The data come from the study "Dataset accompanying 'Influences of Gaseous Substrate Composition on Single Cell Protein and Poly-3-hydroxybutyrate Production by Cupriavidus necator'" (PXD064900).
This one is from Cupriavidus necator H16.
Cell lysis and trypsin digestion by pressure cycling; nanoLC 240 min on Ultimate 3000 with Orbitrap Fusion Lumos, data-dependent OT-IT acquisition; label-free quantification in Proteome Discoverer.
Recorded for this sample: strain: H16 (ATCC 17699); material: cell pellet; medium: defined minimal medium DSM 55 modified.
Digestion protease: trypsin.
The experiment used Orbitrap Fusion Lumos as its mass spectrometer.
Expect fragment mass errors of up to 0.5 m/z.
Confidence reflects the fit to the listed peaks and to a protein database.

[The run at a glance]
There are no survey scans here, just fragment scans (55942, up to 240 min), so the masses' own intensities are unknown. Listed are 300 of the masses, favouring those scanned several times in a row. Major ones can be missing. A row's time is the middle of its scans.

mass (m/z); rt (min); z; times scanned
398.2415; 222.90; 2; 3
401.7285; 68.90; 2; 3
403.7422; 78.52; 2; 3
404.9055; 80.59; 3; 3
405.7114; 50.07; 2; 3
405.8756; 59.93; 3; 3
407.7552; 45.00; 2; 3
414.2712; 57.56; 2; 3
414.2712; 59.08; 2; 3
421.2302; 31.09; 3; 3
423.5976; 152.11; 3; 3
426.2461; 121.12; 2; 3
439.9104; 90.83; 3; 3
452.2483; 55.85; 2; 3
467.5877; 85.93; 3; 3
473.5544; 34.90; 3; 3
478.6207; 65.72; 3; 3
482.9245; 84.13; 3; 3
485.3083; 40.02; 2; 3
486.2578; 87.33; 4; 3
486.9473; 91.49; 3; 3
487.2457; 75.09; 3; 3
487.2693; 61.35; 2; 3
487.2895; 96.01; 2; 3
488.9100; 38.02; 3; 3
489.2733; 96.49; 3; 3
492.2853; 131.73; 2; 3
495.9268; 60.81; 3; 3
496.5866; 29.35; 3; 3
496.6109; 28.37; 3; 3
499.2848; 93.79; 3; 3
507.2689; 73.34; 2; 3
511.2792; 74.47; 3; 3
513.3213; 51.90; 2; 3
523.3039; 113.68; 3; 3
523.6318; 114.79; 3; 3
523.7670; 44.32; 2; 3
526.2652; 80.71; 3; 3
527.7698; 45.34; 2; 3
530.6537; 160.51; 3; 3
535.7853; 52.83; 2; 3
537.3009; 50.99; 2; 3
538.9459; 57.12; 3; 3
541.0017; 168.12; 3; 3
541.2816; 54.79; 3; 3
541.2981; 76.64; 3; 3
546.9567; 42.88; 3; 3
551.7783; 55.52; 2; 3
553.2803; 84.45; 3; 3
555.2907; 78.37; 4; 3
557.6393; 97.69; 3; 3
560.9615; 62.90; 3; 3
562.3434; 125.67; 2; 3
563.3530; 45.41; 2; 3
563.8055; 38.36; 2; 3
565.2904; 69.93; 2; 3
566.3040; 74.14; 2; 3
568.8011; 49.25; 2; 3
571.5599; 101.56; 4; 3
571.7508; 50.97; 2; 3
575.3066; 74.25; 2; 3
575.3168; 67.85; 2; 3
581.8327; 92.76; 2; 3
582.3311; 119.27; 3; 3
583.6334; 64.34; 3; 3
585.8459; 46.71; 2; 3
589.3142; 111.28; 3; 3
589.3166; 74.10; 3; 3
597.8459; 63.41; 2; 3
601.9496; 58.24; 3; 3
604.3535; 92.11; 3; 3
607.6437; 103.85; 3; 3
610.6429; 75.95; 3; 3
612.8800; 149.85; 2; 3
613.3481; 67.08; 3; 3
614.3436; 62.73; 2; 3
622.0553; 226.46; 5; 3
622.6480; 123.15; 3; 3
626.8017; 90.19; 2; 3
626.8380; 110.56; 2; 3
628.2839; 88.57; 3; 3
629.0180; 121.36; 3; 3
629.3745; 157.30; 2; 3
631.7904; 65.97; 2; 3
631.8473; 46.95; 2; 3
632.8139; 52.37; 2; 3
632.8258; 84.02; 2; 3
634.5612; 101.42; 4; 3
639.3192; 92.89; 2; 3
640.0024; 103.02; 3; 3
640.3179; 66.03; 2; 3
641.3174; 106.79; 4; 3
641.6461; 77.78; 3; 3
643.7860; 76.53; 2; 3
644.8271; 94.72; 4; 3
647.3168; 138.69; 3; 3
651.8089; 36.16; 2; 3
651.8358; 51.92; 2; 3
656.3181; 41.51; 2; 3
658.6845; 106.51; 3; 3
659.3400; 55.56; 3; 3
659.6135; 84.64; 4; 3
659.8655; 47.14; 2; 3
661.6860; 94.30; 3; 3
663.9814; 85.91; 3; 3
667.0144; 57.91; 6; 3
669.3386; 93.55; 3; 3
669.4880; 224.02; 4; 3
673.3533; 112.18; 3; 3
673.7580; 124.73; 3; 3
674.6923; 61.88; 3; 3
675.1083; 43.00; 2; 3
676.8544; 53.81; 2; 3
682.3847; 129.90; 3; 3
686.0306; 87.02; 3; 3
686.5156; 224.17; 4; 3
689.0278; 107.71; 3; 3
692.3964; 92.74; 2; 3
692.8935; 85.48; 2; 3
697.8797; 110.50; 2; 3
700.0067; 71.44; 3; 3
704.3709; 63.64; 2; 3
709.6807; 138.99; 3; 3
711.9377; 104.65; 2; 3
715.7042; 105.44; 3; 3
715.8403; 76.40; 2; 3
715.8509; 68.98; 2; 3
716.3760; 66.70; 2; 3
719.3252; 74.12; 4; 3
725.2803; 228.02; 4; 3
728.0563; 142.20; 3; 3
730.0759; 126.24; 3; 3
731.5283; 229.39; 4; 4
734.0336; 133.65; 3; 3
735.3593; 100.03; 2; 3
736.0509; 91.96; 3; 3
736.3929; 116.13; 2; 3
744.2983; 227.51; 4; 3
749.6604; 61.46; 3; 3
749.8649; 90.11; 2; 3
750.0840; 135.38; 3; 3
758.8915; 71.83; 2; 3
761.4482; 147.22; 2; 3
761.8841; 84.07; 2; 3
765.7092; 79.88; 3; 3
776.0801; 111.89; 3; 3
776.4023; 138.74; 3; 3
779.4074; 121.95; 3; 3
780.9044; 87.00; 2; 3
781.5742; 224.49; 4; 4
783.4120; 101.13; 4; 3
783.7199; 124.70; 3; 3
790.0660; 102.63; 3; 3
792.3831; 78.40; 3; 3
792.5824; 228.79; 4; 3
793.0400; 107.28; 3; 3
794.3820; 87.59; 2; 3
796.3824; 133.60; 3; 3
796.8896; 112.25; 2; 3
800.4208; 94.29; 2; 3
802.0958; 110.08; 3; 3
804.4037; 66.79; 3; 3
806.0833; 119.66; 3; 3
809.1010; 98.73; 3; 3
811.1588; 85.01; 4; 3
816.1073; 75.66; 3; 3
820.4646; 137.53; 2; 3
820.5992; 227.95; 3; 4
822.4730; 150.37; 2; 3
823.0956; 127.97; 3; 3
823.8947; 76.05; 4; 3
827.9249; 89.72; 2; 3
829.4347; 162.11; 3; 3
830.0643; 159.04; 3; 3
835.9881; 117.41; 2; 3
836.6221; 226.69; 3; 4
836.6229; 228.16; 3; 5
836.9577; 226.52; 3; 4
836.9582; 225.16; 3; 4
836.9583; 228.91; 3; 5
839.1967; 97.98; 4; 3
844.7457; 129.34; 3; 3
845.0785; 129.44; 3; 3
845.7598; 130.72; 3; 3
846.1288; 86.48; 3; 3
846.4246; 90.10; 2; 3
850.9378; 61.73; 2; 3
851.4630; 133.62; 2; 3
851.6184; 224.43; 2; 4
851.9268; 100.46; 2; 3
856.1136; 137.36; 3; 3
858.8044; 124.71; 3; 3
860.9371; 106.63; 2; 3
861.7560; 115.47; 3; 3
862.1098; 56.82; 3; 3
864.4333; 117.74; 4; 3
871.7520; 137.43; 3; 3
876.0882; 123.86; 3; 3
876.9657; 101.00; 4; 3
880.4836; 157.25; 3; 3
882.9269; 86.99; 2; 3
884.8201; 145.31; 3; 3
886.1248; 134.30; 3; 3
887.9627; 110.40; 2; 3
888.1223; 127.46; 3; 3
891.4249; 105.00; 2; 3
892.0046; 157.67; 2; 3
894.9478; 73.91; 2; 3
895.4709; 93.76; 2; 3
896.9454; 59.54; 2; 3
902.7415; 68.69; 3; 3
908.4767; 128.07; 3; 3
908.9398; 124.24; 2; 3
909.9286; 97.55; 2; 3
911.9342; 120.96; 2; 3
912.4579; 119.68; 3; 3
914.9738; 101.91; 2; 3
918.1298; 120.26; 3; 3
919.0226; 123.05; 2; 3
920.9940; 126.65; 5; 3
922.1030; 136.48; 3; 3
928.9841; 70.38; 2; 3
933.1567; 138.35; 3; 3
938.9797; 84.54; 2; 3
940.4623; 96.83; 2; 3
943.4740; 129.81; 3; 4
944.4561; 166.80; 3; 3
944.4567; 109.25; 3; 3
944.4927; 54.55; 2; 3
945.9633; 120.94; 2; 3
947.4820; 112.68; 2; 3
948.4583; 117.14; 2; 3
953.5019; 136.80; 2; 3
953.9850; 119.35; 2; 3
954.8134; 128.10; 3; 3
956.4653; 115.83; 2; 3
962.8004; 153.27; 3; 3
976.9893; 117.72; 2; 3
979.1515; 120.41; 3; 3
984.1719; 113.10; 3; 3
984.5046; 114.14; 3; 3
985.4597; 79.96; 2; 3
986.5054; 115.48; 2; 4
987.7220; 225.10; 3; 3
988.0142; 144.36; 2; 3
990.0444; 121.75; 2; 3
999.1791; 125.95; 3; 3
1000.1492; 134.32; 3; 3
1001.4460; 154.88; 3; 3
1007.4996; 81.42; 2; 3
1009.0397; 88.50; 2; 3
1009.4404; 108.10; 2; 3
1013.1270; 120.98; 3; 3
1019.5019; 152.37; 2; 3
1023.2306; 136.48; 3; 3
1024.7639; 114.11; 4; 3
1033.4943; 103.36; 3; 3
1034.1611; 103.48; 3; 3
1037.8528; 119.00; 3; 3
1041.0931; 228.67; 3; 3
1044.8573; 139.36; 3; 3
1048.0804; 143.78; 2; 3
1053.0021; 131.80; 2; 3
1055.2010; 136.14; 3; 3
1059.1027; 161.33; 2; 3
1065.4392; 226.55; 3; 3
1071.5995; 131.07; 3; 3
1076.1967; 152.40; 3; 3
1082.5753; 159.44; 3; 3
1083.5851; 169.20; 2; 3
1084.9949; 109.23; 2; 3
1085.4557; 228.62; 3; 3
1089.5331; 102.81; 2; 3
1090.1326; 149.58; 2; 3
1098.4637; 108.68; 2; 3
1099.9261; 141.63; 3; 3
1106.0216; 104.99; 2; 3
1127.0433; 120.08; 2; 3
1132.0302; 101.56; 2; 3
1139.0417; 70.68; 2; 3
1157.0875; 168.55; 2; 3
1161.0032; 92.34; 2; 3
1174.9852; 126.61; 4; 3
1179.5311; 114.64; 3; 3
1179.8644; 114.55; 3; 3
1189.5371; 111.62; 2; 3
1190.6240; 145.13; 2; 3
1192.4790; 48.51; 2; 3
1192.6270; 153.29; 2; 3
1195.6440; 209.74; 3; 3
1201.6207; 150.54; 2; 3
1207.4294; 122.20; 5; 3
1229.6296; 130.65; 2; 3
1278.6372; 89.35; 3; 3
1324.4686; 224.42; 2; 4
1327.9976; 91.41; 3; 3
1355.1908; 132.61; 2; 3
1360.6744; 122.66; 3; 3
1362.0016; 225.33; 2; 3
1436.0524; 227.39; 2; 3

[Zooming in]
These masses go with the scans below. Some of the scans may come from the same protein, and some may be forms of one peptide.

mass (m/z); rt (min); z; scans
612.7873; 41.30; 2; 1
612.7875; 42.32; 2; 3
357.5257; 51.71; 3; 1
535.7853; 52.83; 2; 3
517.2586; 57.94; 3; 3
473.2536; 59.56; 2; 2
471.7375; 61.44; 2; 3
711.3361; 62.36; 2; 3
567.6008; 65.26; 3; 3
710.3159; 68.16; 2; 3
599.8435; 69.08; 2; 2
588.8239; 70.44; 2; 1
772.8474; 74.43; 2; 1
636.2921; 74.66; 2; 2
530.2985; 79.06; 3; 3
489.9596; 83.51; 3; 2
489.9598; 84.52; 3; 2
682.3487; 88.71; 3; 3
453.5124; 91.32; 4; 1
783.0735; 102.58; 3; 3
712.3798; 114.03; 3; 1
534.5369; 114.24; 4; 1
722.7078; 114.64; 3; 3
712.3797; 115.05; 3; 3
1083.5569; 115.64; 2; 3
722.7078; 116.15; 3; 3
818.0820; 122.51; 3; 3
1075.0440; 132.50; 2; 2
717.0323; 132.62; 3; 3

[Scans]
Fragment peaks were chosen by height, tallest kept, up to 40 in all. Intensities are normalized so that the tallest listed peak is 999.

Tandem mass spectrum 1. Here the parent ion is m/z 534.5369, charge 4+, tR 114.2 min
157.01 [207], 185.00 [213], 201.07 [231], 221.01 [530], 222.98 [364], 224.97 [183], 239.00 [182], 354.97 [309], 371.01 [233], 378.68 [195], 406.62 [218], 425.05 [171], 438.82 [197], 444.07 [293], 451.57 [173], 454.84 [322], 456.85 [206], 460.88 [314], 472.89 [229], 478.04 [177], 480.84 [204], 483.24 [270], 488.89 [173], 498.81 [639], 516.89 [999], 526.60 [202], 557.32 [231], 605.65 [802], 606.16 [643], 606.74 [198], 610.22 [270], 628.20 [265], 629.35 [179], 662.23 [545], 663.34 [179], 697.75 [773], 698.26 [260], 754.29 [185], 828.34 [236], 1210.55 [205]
Marked peaks: 828.34: y7; 526.60: y9++ +SH; 1210.55: y11 +GT; 605.65: y11++; 662.23: y12++ +I; 697.75: y13++ +A; 444.07: b5; 557.32: b6 +L; 628.20: b7 +A; 157.01: y1-H2O; 354.97: b4-H2O; 610.22: b7-H2O; 754.29: y14++ or y6-NH3
Possible identities:
* TGVDALAIAIGTSHGAYKFSR, 90%

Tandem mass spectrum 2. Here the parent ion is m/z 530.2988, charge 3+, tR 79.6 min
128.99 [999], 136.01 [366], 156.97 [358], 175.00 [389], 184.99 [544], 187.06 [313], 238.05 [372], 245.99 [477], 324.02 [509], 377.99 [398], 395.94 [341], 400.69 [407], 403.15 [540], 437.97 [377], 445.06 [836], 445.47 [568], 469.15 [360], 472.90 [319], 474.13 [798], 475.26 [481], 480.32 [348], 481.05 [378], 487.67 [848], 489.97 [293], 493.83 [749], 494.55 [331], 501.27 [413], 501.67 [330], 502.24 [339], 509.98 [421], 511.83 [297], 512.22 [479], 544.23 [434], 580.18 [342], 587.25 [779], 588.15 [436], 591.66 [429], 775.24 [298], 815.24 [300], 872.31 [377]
Marked peaks: 175.00: y1 +R; 403.15: y3 +ID; 474.13: y4 +A; 587.25: y5 +L; 815.24: y7 +DI; 872.31: y8 +G; 487.67: y9++ +T; 445.06: b8++; 501.67: b9++ +I; 156.97: y1-H2O
Possible identities:
* FSRKPTGDILAIDR, 95%

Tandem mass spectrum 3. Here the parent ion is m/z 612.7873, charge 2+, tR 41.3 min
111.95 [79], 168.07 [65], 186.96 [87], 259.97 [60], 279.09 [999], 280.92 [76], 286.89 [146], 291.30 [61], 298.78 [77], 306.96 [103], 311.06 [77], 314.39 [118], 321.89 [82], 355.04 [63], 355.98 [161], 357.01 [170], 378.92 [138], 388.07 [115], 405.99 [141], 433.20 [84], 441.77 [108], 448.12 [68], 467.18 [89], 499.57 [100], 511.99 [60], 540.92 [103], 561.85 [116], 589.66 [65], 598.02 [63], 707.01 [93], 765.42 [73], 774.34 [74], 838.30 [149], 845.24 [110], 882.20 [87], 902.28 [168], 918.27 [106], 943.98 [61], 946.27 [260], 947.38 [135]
Marked peaks: 279.09: y2 +PY; 598.02: y5 +M[Oxidation]AT; 511.99: b5; 774.34: b7 +DM[Oxidation]; 845.24: b8 +A; 946.27: b9 +T; 433.20: y4-H2O; 947.38: b9 isotope
Possible identities:
* ARVANDM[Oxidation]ATPY, 99%

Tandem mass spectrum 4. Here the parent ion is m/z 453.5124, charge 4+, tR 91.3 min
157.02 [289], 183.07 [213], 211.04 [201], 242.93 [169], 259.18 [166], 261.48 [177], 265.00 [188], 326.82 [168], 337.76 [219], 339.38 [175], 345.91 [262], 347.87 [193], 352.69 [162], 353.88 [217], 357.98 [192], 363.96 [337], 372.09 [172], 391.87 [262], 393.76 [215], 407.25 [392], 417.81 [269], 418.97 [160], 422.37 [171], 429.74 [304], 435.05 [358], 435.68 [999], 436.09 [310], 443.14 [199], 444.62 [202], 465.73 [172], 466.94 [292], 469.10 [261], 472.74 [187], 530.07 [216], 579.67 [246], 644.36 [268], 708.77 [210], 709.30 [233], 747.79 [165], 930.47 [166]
Marked peaks: 644.36: y5; 422.37: y7++ +AK; 930.47: y8 +S; 465.73: y8++; 709.30: y12++; 157.02: y1-H2O or a2
Possible identities:
* AIPLEEVESAKEIVKR, 90%

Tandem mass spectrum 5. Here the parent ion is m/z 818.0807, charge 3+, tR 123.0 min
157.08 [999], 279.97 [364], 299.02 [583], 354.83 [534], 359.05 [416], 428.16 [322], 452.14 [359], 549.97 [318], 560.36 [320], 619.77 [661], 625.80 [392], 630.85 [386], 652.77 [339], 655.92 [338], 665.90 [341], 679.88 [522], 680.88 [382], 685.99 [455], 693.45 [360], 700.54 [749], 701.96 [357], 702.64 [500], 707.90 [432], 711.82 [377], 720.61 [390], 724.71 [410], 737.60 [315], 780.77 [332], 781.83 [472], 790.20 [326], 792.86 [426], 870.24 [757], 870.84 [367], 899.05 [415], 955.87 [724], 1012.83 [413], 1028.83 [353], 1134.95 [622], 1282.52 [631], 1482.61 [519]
Marked peaks: 1282.52: y13; 1482.61: y15 +SL; 792.86: y16++ +T; 870.24: y18++ +GV; 899.05: y19++ +G; 955.87: y20++ +L; 1012.83: y21++ +D; 1134.95: y23++ +NE; 299.02: b3 +AIN; 428.16: b4 +E; 702.64: b14++; 157.08: a2 or y1-H2O
Possible identities:
* AINEDLGGVTSLFSSTTGDGGIGKR, 90%

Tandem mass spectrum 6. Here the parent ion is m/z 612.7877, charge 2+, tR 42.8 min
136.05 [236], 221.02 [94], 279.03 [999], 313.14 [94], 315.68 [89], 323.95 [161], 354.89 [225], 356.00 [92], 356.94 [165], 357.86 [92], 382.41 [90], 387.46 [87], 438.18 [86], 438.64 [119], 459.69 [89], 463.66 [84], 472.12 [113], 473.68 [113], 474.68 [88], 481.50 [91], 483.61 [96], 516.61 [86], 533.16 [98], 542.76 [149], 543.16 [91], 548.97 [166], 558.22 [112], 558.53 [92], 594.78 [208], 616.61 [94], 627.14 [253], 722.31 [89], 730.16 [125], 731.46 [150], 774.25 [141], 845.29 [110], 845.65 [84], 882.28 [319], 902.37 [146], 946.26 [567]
Same precursor as scan 3, but 2 min later. The peaks in common include scan 3's b7, b8, b9 and y2.
Marked peaks: 279.03: y2 +PY; 627.14: b6; 774.25: b7 +M[Oxidation]; 845.29: b8 +A; 946.26: b9 +T; 473.68: b9++; 136.05: immonium Y
Possible identities:
* ARVANDM[Oxidation]ATPY, 90%

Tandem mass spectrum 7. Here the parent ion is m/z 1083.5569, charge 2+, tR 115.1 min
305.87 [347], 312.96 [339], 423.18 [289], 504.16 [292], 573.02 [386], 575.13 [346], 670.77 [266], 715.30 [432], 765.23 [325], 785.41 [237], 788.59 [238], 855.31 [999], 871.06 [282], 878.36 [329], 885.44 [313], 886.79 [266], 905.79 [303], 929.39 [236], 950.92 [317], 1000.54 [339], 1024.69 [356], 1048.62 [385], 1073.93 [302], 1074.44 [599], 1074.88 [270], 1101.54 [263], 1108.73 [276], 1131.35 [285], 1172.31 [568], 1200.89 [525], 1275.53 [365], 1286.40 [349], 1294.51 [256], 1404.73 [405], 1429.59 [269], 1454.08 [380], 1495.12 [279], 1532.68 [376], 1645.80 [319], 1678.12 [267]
Marked peaks: 855.31: y7; 1275.53: y11; 1404.73: y12 +E; 1532.68: y13 +K; 1645.80: y14 +I; 504.16: b5-NH3; 1294.51: b12-NH3; 929.39: y17-H2O++ or y17-NH3++; 1074.44: parent-H2O++
Possible identities:
* QYGGDIKETYGVPVEEILR, 90%

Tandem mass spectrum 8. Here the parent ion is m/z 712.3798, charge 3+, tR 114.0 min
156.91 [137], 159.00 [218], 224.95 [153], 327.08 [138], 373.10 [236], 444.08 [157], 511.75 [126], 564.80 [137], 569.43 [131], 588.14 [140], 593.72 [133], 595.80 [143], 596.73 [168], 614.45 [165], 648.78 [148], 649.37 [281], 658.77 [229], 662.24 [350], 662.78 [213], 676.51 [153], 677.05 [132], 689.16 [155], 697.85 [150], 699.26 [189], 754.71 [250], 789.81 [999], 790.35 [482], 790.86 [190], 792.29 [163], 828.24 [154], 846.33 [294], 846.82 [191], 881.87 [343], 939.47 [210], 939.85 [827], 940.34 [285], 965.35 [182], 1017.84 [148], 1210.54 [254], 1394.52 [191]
Same neutral mass as scan 1, in a different charge state and at about the same time. Recurring here: scan 1's b5, y7, y11, y12++ and y13++.
Marked peaks: 828.24: y7; 965.35: y8 +H; 1210.54: y11 +GTS; 662.24: y12++ +I; 1394.52: y13 +A; 697.85: y13++; 754.71: y14++ +I; 789.81: y15++ +A; 846.33: y16++ +L; 564.80: y16+++; 881.87: y17++ +A; 939.85: y18++ +D; 1017.84: y20++ +GV; 159.00: b2 +TG; 373.10: b4 +VD; 444.08: b5 +A; 596.73: y11-H2O++
Possible identities:
* TGVDALAIAIGTSHGAYKFSR, 99%

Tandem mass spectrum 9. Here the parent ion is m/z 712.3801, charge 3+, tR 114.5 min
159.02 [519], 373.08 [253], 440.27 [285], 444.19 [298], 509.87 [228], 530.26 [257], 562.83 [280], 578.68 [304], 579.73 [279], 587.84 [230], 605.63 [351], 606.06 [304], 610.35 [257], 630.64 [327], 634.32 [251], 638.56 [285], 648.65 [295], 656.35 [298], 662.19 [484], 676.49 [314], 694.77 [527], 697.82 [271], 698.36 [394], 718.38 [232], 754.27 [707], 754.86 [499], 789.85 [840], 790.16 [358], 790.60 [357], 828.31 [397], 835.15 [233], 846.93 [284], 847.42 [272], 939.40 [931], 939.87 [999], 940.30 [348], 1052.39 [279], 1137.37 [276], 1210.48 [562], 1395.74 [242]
The same neutral mass as scan 1, in a different charge state and at about the same time. Shared peaks include scan 1's b5, y7, y11, y11++ and y12++.
Marked peaks: 828.31: y7; 1052.39: y9 +SH; 1210.48: y11 +GT; 605.63: y11++; 662.19: y12++ +I; 698.36: y13++ +A; 754.27: y14++ +I; 789.85: y15++ +A; 846.93: y16++ +L; 939.87: y18++ +DA; 159.02: b2 +TG; 373.08: b4 +VD; 444.19: b5 +A; 718.38: b16++; 610.35: b7-H2O
Possible identities:
* TGVDALAIAIGTSHGAYKFSR, 99%

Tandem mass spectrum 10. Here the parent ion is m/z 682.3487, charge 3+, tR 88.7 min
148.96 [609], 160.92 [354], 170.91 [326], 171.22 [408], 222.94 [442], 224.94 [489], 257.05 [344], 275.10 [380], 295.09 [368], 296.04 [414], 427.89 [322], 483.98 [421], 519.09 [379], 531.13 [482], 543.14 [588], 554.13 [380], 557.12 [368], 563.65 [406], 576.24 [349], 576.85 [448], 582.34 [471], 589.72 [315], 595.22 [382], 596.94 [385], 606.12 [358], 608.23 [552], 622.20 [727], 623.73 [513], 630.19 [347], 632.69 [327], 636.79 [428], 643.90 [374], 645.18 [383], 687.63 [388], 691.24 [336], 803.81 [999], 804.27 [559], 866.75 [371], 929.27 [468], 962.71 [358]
Marked peaks: 275.10: y2 +KK; 691.24: y6; 804.27: y7 +L; 632.69: y11++; 803.81: y14++ +LTQ; 929.27: y16++ +SY; 257.05: y2-H2O; 160.92: a2
Possible identities:
* TSSYLTQQFNALNNSTKK, 90%

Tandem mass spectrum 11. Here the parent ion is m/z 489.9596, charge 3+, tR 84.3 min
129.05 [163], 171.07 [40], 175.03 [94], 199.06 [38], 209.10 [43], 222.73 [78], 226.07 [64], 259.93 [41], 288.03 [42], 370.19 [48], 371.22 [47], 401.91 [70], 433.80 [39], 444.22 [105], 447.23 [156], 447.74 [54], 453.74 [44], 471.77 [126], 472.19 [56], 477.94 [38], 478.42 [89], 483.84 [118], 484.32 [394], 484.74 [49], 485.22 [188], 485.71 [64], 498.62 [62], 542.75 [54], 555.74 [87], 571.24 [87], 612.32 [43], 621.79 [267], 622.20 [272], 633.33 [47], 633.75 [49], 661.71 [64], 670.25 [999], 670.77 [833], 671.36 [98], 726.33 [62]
Marked peaks: 175.03: y1 +R; 288.03: y2 +I; 444.22: y3 +R; 222.73: y3++; 542.75: y9++; 571.24: y10++ +G; 622.20: y11++ +T; 670.25: y12++ +P; 226.07: b2 +KP; 612.32: b6; 209.10: b2-NH3; 447.23: y12+++ or b9-NH3++; 484.32: parent-H2O+++
Possible identities:
* KPTGDILAIDRIR, 99%

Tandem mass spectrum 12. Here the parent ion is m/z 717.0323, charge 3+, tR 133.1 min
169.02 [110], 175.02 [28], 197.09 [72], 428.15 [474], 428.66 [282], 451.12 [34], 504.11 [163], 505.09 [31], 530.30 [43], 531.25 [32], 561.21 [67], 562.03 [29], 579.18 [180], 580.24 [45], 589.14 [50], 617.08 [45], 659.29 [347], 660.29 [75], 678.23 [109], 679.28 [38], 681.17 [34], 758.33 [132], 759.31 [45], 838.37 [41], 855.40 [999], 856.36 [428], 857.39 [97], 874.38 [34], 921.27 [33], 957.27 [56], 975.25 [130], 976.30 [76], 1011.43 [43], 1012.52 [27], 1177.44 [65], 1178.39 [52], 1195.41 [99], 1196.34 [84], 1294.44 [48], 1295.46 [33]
Marked peaks: 175.02: y1 +R; 530.30: y4 +EIL; 659.29: y5 +E; 758.33: y6 +V; 855.40: y7 +P; 428.15: y7++; 1011.43: y9 +GV; 504.11: b5; 617.08: b6 +I; 874.38: b8 +KE; 975.25: b9 +T; 1195.41: b11 +YG; 1294.44: b12 +V; 838.37: y7-NH3; 957.27: b9-H2O; 1177.44: b11-H2O; 579.18: y10-NH3++ or y10-H2O++; 505.09: b5 isotope; 660.29: y5 isotope; 759.31: y6 isotope; 856.36: y7 isotope; 976.30: b9 isotope; 1012.52: y9 isotope; 1196.34: b11 isotope; 1295.46: b12 isotope
Possible identities:
* [Gln->pyro-Glu]-QYGGDIKETYGVPVEEILR, 99%

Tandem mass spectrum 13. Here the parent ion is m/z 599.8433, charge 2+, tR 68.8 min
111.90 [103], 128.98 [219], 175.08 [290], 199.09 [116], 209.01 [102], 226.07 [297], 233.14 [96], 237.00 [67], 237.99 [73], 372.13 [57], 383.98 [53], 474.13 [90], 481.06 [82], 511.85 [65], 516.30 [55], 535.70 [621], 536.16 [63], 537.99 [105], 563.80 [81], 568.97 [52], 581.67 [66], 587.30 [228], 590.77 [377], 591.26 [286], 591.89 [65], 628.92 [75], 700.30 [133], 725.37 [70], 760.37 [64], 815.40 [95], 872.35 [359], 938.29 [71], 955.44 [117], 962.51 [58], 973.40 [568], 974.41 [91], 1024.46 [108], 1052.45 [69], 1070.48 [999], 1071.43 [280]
Relative to scan 11, this peptide measures about 269.18 Da lighter. Recurring here: scan 11's b2 and y1. Moved by the same mass, divided by the ion's charge: that scan's y12++ to 535.70 (y10++ here).
Marked peaks: 175.08: y1 +R; 474.13: y4 +AID; 587.30: y5 +L; 700.30: y6 +I; 815.40: y7 +D; 872.35: y8 +G; 973.40: y9 +T; 1070.48: y10 +P; 535.70: y10++; 226.07: b2 +KP; 725.37: b7; 1024.46: b10 +AID; 955.44: y9-H2O; 1052.45: y10-H2O; 209.01: b2-NH3; 481.06: b5-H2O; 590.77: parent-H2O++; 974.41: y9 isotope; 1071.43: y10 isotope
Possible identities:
* KPTGDILAIDR, 99%

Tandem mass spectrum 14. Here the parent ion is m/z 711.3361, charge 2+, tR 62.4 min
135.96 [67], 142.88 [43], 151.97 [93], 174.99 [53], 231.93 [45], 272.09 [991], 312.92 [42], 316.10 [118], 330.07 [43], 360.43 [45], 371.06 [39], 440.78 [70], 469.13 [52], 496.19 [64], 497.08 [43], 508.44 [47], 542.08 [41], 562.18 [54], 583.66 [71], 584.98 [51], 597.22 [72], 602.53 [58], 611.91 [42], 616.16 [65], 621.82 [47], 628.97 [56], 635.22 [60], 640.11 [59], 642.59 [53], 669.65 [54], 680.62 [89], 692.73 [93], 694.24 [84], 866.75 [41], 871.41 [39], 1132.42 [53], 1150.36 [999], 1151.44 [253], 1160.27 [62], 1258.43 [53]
Marked peaks: 174.99: y1 +R; 1150.36: y9; 871.41: b8-NH3; 272.09: y2 or b3; 1151.44: y9 isotope
Possible identities:
* SLAEDRSEFDPR, 50%

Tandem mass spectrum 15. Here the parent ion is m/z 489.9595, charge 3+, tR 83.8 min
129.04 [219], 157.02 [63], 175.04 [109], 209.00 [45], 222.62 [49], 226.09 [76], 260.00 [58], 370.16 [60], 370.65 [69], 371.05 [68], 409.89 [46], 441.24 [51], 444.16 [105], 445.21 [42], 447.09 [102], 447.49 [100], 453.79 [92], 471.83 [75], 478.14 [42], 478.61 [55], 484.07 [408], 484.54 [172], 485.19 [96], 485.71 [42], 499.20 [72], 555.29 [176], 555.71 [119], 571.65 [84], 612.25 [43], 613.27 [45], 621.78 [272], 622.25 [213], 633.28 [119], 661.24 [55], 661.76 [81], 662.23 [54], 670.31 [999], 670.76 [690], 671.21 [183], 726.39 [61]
The same precursor as scan 11. Shared peaks include that scan's b2, b6, y1, y3, y3++, y10++, y11++ and y12++.
Marked peaks: 175.04: y1 +R; 444.16: y3 +RI; 222.62: y3++; 571.65: y10++; 621.78: y11++ +T; 670.31: y12++ +P; 447.49: y12+++; 226.09: b2 +KP; 499.20: b5 +TGD; 612.25: b6 +I; 157.02: y1-H2O; 726.39: y6-NH3; 209.00: b2-NH3; 484.07: parent-H2O+++; 445.21: y3 isotope
Possible identities:
* KPTGDILAIDRIR, 99%

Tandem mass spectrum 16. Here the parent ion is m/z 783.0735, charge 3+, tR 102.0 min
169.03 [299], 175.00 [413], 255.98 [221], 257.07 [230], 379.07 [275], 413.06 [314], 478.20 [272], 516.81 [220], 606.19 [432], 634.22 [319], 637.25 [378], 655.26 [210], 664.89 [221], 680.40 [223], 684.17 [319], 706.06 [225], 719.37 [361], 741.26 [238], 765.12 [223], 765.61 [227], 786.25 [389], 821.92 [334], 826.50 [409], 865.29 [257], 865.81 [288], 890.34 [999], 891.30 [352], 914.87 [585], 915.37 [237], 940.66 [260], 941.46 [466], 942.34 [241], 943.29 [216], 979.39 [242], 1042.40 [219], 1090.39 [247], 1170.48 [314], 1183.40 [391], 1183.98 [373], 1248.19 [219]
Marked peaks: 175.00: y1 +R; 379.07: y3 +GM[Oxidation]; 478.20: y4 +V; 606.19: y5 +Q; 719.37: y6 +L; 890.34: y8 +GN; 1090.39: y10 +SL; 741.26: b7; 941.46: b9 +TV; 1042.40: b10 +T; 1170.48: b11 +Q; 891.30: y8 isotope; 942.34: b9 isotope
Possible identities:
* LDDGRIATVTQSSLGNLQVGM[Oxidation]R, 99%

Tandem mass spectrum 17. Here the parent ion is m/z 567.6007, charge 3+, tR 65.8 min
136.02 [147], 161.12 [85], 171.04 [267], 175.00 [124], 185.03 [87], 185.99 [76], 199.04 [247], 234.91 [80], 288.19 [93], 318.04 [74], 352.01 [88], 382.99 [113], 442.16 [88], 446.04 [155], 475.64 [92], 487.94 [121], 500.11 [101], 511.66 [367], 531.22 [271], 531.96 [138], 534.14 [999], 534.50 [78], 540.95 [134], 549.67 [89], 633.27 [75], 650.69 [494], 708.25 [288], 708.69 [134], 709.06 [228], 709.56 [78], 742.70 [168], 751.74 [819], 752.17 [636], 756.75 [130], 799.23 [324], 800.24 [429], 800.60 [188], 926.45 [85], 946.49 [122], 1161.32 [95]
Marked peaks: 175.00: y1 +R; 531.22: y4 +VTR; 511.66: y8++; 650.69: y10++ +YD; 708.25: y11++ +D; 751.74: y12++ +S; 800.24: y13++ +P; 534.14: y13+++; 199.04: b2 +TP; 382.99: b4-H2O; 171.04: a2; 136.02: immonium Y
Possible identities:
* TPSDYDYNVDVTRR, 99%

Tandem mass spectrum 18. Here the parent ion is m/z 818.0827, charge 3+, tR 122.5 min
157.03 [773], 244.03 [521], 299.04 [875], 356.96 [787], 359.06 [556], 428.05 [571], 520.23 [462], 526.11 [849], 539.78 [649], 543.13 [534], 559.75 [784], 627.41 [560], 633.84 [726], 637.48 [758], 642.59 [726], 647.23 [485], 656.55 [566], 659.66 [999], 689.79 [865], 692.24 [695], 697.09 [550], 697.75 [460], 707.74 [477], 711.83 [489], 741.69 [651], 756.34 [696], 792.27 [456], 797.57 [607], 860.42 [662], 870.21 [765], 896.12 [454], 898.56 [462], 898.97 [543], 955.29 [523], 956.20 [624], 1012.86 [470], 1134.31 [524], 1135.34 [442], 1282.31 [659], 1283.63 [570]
Same precursor as scan 5. The peaks in common include scan 5's b3, b4, y18++, y19++ and y21++.
Marked peaks: 860.42: y9; 741.69: y15++; 792.27: y16++ +T; 870.21: y18++ +GV; 898.97: y19++ +G; 955.29: y20++ +L; 637.48: y20+++; 1012.86: y21++ +D; 1134.31: y23++ +NE; 299.04: b3 +AIN; 428.05: b4 +E; 543.13: b5 +D; 659.66: b13++; 157.03: a2 or y1-H2O
Possible identities:
* AINEDLGGVTSLFSSTTGDGGIGKR, 90%

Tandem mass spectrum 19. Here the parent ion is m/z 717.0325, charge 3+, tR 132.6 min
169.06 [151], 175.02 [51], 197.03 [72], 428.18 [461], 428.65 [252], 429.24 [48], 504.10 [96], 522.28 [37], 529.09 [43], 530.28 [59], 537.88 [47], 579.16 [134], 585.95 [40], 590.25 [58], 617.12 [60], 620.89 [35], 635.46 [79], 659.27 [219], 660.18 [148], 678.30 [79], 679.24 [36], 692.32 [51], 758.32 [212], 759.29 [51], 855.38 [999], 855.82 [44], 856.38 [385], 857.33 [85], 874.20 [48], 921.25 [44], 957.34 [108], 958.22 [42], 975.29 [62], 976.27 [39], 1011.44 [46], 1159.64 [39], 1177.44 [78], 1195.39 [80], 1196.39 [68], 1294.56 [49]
The same precursor as scan 12. Recurring here: scan 12's b12, y1, y4, y5, y6, y7, y7++ and y9.
Marked peaks: 175.02: y1 +R; 530.28: y4 +EIL; 659.27: y5 +E; 758.32: y6 +V; 855.38: y7 +P; 428.18: y7++; 1011.44: y9 +GV; 504.10: b5; 617.12: b6 +I; 874.20: b8 +KE; 975.29: b9 +T; 1195.39: b11 +YG; 1294.56: b12 +V; 957.34: b9-H2O; 1177.44: b11-H2O; 579.16: y10-NH3++ or y10-H2O++; 759.29: y6 isotope; 958.22: b9-H2O isotope; 976.27: b9 isotope; 1196.39: b11 isotope
Possible identities:
* [Gln->pyro-Glu]-QYGGDIKETYGVPVEEILR, 99%

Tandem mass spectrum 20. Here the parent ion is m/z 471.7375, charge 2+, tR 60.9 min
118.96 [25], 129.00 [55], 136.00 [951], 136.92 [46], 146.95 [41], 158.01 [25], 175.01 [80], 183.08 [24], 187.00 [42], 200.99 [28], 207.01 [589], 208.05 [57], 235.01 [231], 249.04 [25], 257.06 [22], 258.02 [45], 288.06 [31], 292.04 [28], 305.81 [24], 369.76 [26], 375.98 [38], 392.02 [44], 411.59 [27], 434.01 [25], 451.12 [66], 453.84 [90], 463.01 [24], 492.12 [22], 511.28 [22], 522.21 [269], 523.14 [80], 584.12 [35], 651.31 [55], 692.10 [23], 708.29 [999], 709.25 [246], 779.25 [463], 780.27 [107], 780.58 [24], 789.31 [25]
Marked peaks: 175.01: y1 +R; 288.06: y2 +L; 451.12: y3 +Y; 522.21: y4 +A; 651.31: y5 +E; 708.29: y6 +G; 779.25: y7 +A; 235.01: b2 +YA; 292.04: b3 +G; 492.12: b5 +EA; 158.01: y1-NH3; 207.01: a2; 523.14: y4 isotope; 709.25: y6 isotope; 780.27: y7 isotope
Possible identities:
* YAGEAYLR, 99%

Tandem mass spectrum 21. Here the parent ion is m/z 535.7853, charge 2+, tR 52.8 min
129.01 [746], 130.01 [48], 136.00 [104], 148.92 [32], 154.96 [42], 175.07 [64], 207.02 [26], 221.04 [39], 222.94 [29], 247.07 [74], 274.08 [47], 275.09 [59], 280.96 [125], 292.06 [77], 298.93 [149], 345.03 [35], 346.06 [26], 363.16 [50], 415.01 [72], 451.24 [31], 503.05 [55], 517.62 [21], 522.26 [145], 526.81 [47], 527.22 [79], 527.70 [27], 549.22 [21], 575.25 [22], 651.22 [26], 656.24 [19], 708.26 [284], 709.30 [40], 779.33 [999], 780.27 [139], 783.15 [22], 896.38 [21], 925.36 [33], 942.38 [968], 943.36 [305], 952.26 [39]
Relative to scan 20, this peptide measures about 128.10 Da heavier. Recurring here: that scan's y1, y3, y4, y5, y6 and y7. Shifted by that mass: that scan's b2 to 363.16 (b3 here).
Marked peaks: 175.07: y1 +R; 451.24: y3 +YL; 522.26: y4 +A; 651.22: y5 +E; 708.26: y6 +G; 779.33: y7 +A; 942.38: y8 +Y; 292.06: b2 +KY; 363.16: b3 +A; 549.22: b5 +GE; 783.15: b7 +AY; 896.38: b8 +L; 925.36: y8-NH3; 274.08: b2-H2O; 275.09: b2-NH3; 345.03: b3-H2O; 526.81: parent-H2O++; 136.00: immonium Y; 709.30: y6 isotope; 780.27: y7 isotope; 943.36: y8 isotope
Possible identities:
* KYAGEAYLR, 99%

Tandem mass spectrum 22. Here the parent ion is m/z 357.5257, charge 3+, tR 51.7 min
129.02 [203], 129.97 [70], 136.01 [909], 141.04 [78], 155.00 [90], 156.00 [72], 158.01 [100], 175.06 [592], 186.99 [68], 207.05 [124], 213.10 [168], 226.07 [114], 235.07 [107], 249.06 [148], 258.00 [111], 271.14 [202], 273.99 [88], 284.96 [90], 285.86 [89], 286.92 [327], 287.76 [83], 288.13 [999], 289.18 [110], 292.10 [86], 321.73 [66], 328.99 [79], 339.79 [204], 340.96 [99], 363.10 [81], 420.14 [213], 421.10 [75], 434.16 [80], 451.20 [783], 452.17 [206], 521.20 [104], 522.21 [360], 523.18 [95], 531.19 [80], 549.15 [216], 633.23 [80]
The same neutral mass as scan 21, in a different charge state. Recurring here: scan 21's b2, b3, b5, y1, y3 and y4.
Marked peaks: 175.06: y1 +R; 288.13: y2 +L; 451.20: y3 +Y; 226.07: y3++; 522.21: y4 +A; 292.10: b2 +KY; 363.10: b3 +A; 420.14: b4 +G; 549.15: b5 +E; 158.01: y1-NH3; 271.14: y2-NH3; 434.16: y3-NH3; 531.19: b5-H2O; 136.01: immonium Y; 421.10: b4 isotope; 452.17: y3 isotope; 523.18: y4 isotope
Possible identities:
* KYAGEAYLR, 99%

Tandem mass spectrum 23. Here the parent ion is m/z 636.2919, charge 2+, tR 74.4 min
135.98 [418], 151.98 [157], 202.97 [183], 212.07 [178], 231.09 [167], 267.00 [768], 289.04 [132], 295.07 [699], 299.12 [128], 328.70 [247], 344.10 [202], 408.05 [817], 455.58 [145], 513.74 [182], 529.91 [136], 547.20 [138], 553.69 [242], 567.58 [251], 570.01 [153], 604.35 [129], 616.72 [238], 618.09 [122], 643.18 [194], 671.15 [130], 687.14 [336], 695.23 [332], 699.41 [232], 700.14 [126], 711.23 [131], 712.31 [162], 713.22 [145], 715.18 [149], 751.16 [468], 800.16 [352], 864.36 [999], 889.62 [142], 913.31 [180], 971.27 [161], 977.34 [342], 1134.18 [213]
Marked peaks: 751.16: y6; 864.36: y7 +I; 977.34: y8 +L; 295.07: b2 +M[Oxidation]F; 408.05: b3 +L; 553.69: y9-H2O++; 267.00: a2; 618.09: b5-H2O or y5-H2O
Possible identities:
* M[Oxidation]FLIDM[Oxidation]EQGR, 90%

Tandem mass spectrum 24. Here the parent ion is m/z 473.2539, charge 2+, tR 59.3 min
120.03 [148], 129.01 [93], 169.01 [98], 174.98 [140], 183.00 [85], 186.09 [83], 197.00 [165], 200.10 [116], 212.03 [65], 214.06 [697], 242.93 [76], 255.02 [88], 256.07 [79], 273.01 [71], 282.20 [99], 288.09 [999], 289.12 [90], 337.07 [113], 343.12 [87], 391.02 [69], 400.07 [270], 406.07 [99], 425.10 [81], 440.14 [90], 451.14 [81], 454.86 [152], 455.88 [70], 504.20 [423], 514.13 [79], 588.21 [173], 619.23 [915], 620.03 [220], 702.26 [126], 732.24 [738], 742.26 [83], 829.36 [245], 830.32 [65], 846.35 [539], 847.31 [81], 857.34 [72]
Marked peaks: 174.98: y1 +R; 288.09: y2 +I; 504.20: y4 +TD; 619.23: y5 +D; 732.24: y6 +I; 846.35: y7 +N; 214.06: b2 +VN; 829.36: y7-NH3; 197.00: b2-NH3; 425.10: b4-NH3; 186.09: a2; 830.32: y7-NH3 isotope; 847.31: y7 isotope
Possible identities:
* VNIDTDIR, 99%

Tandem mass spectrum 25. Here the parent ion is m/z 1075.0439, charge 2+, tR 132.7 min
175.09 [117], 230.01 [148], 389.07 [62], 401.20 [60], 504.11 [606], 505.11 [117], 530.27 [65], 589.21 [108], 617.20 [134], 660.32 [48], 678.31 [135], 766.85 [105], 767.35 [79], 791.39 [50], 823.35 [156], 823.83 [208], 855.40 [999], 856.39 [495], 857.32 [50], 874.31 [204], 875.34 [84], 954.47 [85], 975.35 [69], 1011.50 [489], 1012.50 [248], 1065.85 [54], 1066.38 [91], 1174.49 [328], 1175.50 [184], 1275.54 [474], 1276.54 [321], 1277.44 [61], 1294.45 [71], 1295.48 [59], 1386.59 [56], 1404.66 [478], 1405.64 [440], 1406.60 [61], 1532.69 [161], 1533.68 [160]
Same neutral mass as scan 12, at another charge and at about the same time. The peaks in common include that scan's b6, b8, b9, b12, y1, y4, y7 and y9.
Marked peaks: 175.09: y1 +R; 401.20: y3 +IL; 530.27: y4 +E; 855.40: y7 +PVE; 954.47: y8 +V; 1011.50: y9 +G; 1174.49: y10 +Y; 1275.54: y11 +T; 1404.66: y12 +E; 1532.69: y13 +K; 766.85: y13++; 823.83: y14++ +I; 389.07: b4; 504.11: b5 +D; 617.20: b6 +I; 874.31: b8 +KE; 975.35: b9 +T; 1294.45: b12 +YGV; 1386.59: y12-H2O; 589.21: a6; 1065.85: parent-H2O++; 505.11: b5 isotope; 856.39: y7 isotope; 875.34: b8 isotope; 1012.50: y9 isotope; 1175.50: y10 isotope; 1276.54: y11 isotope; 1295.48: b12 isotope; 1405.64: y12 isotope; 1533.68: y13 isotope
Possible identities:
* [Gln->pyro-Glu]-QYGGDIKETYGVPVEEILR, 99%

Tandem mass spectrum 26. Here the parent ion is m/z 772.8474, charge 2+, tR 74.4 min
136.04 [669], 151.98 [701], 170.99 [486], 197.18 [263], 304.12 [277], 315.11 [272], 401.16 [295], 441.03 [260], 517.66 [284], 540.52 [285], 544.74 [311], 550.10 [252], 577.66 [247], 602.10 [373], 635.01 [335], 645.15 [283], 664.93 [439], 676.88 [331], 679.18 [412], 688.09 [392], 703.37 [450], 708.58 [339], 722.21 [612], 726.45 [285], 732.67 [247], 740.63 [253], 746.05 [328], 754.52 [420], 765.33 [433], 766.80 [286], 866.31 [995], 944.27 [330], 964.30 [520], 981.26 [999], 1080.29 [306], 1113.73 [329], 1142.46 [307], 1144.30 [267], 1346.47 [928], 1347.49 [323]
Marked peaks: 703.37: y6; 866.31: y7 +Y; 981.26: y8 +D; 1144.30: y9 +Y; 1346.47: y11 +SD; 722.21: y12++ +P; 401.16: b4; 679.18: b6 +YD; 170.99: a2; 136.04: immonium Y; 1347.49: y11 isotope
Possible identities:
* TPSDYDYNVDVTR, 99%

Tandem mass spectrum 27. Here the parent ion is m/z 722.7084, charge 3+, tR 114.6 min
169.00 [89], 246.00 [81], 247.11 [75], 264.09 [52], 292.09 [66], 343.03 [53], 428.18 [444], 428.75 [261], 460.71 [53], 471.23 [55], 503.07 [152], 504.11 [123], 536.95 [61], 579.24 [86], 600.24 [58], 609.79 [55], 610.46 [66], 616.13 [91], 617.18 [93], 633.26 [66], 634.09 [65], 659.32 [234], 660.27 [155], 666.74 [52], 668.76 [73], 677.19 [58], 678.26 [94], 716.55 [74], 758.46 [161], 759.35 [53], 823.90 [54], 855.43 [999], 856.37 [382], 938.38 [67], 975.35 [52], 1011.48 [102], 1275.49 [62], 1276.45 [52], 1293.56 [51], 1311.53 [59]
Against scan 19, this peptide measures about 17.03 Da heavier. The peaks in common include scan 19's y5, y6, y7, y7++ and y9. Shifted by that mass: that scan's b12 to 1311.53.
Marked peaks: 659.32: y5; 758.46: y6 +V; 855.43: y7 +P; 428.18: y7++; 1011.48: y9 +GV; 1275.49: y11 +TY; 823.90: y14++ +IKE; 292.09: b2 +QY; 1311.53: b12; 503.07: b5-H2O; 616.13: b6-H2O; 617.18: b6-NH3; 975.35: b9-NH3; 1293.56: b12-H2O; 264.09: a2; 579.24: y10-NH3++ or y10-H2O++; 759.35: y6 isotope; 856.37: y7 isotope; 1276.45: y11 isotope
Possible identities:
* QYGGDIKETYGVPVEEILR, 90%

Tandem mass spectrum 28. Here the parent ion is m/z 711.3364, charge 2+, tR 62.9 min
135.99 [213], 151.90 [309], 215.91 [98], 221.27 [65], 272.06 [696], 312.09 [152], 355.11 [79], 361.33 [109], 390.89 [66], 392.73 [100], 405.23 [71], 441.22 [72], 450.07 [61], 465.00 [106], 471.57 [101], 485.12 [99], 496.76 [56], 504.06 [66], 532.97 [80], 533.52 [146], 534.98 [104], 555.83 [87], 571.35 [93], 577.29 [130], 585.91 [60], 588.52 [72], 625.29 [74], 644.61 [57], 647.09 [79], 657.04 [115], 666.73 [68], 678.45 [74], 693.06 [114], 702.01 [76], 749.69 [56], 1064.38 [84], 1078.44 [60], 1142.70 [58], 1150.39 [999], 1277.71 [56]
Marked peaks: 1150.39: y9; 272.06: y2 or b3
Possible identities:
* SLAEDRSEFDPR, 25%
* LMVDEMEAEINK, 10%

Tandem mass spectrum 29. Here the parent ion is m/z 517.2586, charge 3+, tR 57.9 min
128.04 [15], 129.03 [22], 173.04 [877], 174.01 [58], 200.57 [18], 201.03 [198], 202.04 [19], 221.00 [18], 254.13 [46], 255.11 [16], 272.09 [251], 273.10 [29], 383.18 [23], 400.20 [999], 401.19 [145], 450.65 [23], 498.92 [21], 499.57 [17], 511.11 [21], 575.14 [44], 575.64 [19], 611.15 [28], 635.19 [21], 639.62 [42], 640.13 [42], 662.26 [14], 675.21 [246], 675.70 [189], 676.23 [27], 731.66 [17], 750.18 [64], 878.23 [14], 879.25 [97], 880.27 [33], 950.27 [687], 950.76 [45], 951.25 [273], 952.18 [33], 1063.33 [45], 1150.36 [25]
Marked peaks: 400.20: y3 +PRK; 662.26: y5 +FD; 575.14: y9++; 639.62: y10++ +E; 675.21: y11++ +A; 450.65: y11+++; 201.03: b2 +SL; 272.09: b3 +A; 1150.36: b10; 129.03: y1-H2O; 254.13: b3-H2O; 173.04: a2
Possible identities:
* SLAEDRSEFDPRK, 99%

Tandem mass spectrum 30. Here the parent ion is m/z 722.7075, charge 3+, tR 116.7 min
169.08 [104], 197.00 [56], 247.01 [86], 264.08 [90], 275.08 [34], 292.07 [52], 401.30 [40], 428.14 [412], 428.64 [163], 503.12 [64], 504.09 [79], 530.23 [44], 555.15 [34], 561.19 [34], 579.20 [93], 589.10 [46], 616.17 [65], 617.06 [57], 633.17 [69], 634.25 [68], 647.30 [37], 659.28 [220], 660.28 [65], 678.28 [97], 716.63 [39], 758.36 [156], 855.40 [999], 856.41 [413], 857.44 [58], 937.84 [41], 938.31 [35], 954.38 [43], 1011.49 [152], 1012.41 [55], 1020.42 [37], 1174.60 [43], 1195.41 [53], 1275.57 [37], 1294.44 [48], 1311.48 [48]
Same precursor as scan 27, but 2 min later. The peaks in common include that scan's b2, b12, y5, y6, y7, y7++, y9 and y11.
Marked peaks: 401.30: y3 +ILR; 530.23: y4 +E; 659.28: y5 +E; 758.36: y6 +V; 855.40: y7 +P; 428.14: y7++; 954.38: y8 +V; 1011.49: y9 +G; 1174.60: y10 +Y; 1275.57: y11 +T; 937.84: y17++; 292.07: b2 +QY; 634.25: b6; 1311.48: b12; 275.08: b2-NH3; 503.12: b5-H2O; 504.09: b5-NH3; 616.17: b6-H2O; 1195.41: b11-NH3; 647.30: b12-H2O++; 264.08: a2; 579.20: y10-NH3++ or y10-H2O++; 716.63: parent-H2O+++; 660.28: y5 isotope; 856.41: y7 isotope; 1012.41: y9 isotope
Possible identities:
* QYGGDIKETYGVPVEEILR, 99%

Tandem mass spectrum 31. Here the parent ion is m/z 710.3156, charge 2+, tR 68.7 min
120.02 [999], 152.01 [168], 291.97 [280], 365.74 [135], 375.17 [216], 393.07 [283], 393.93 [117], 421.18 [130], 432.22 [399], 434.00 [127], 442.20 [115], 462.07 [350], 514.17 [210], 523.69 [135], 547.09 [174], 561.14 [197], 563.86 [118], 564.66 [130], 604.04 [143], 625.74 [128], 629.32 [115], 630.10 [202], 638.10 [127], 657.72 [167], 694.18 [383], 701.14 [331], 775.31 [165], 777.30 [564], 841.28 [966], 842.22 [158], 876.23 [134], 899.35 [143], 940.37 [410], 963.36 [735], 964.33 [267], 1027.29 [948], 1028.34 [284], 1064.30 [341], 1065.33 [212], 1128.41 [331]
Marked peaks: 375.17: y3 +SLR; 432.22: y4 +G; 547.09: y5 +D; 694.18: y6 +M[Oxidation]; 841.28: y7 +M[Oxidation]; 421.18: y7++; 940.37: y8 +V; 1027.29: y9 +S; 514.17: y9++; 1128.41: y10 +T; 564.66: y10++; 638.10: y11++ +F; 291.97: b3 +SGF; 393.07: b4 +T; 629.32: y11-H2O++; 657.72: y12-H2O++; 462.07: b5-H2O; 561.14: b6-H2O; 701.14: parent-H2O++; 120.02: immonium F; 842.22: y7 isotope; 1028.34: y9 isotope
Possible identities:
* SGFTSVM[Oxidation]M[Oxidation]DGSLR, 99%

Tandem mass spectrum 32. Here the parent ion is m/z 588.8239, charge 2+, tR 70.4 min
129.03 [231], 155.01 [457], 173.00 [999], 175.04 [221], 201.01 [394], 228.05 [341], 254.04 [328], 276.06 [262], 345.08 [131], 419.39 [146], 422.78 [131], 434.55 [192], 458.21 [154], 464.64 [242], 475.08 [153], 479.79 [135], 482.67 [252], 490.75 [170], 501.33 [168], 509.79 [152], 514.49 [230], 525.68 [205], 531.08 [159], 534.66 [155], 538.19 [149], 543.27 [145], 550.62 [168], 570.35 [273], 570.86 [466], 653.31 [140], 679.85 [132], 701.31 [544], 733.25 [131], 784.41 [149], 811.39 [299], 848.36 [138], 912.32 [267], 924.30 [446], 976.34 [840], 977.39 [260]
Marked peaks: 175.04: y1 +R; 345.08: y3 +VA; 501.33: y5 +GV; 701.31: y7 +LS; 848.36: y8 +M[Oxidation]; 976.34: y10 +GA; 538.19: y11++ +V; 201.01: b2 +TV; 733.25: b8; 228.05: y2-H2O; 479.79: y10-H2O++; 458.21: b5-H2O; 173.00: a2; 977.39: y10 isotope
Possible identities:
* TVGAM[Oxidation]LSGVVAR, 99%

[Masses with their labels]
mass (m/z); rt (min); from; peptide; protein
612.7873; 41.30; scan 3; ARVANDM[Oxidation]ATPY; Glycine zipper 2TM domain-containing protein (Q0KD30)
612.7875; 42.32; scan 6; ARVANDM[Oxidation]ATPY; Glycine zipper 2TM domain-containing protein (Q0KD30)
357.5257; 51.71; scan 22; KYAGEAYLR; cbbAP (or a close relative)
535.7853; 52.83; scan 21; KYAGEAYLR; cbbAP (or a close relative)
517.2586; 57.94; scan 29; SLAEDRSEFDPRK; cbbAP
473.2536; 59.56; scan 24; VNIDTDIR; cbbAP (or a close relative)
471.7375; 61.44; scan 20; YAGEAYLR; cbbAP (or a close relative)
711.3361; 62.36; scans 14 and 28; SLAEDRSEFDPR (only a guess); cbbAP, if the peptide is right
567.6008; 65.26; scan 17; TPSDYDYNVDVTRR; cbbAP
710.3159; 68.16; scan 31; SGFTSVM[Oxidation]M[Oxidation]DGSLR; cbbAP (or a close relative)
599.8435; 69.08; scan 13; KPTGDILAIDR; cbbAP
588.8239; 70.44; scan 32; TVGAM[Oxidation]LSGVVAR; gltB1
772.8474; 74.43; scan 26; TPSDYDYNVDVTR; cbbAP
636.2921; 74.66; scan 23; M[Oxidation]FLIDM[Oxidation]EQGR; gltB1
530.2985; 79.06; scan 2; FSRKPTGDILAIDR; cbbAP
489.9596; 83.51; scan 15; KPTGDILAIDRIR; cbbAP
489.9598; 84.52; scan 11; KPTGDILAIDRIR; cbbAP
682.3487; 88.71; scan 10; TSSYLTQQFNALNNSTKK; fliD
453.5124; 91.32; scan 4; AIPLEEVESAKEIVKR; gltB1
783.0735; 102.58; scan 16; LDDGRIATVTQSSLGNLQVGM[Oxidation]R; Glycine zipper 2TM domain-containing protein (Q0KD30)
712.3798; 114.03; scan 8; TGVDALAIAIGTSHGAYKFSR; cbbAP (or a close relative)
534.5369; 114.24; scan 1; TGVDALAIAIGTSHGAYKFSR; cbbAP (or a close relative)
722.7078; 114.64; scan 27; QYGGDIKETYGVPVEEILR; cbbAP (or a close relative)
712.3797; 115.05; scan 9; TGVDALAIAIGTSHGAYKFSR; cbbAP (or a close relative)
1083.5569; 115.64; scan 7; QYGGDIKETYGVPVEEILR; cbbAP (or a close relative)
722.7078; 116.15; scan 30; QYGGDIKETYGVPVEEILR; cbbAP (or a close relative)
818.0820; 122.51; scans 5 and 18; AINEDLGGVTSLFSSTTGDGGIGKR; fliD
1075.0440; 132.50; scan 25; [Gln->pyro-Glu]-QYGGDIKETYGVPVEEILR; cbbAP (or a close relative)
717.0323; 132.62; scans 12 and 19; [Gln->pyro-Glu]-QYGGDIKETYGVPVEEILR; cbbAP (or a close relative)

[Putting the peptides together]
- Scans 1, 2, 7, 8, 9, 11, 12, 13, 15, 17, 19, 20, 21, 22, 24, 25, 26, 27, 29, 30 and 31: 12 peptides of Fructose-bisphosphate aldolase, plasmid (cbbAP, Q59101). These scans cover residues 55-63, 97-109, 114-127, 185-218, 247-265, 274-281 and 291-303 of its 345 residues. 6 of the peptides could also come from a close relative. Scans 14 and 28 may belong here too.
- Scans 3, 6 and 16: 2 peptides of Glycine zipper 2TM domain-containing protein (H16_A0946, Q0KD30). These scans cover residues 133-165 of its 165 residues.
- Scans 4, 23 and 32: 3 peptides of Glutamate synthase [NADPH] large chain (gltB1, Q0K672). These scans cover residues 437-446, 899-914 and 1336-1347 of its 1601 residues.
- Scans 5, 10 and 18: 2 peptides of Flagellar hook-associated protein 2 (fliD, Q0JYN0). These scans cover residues 363-387 and 451-468 of its 468 residues.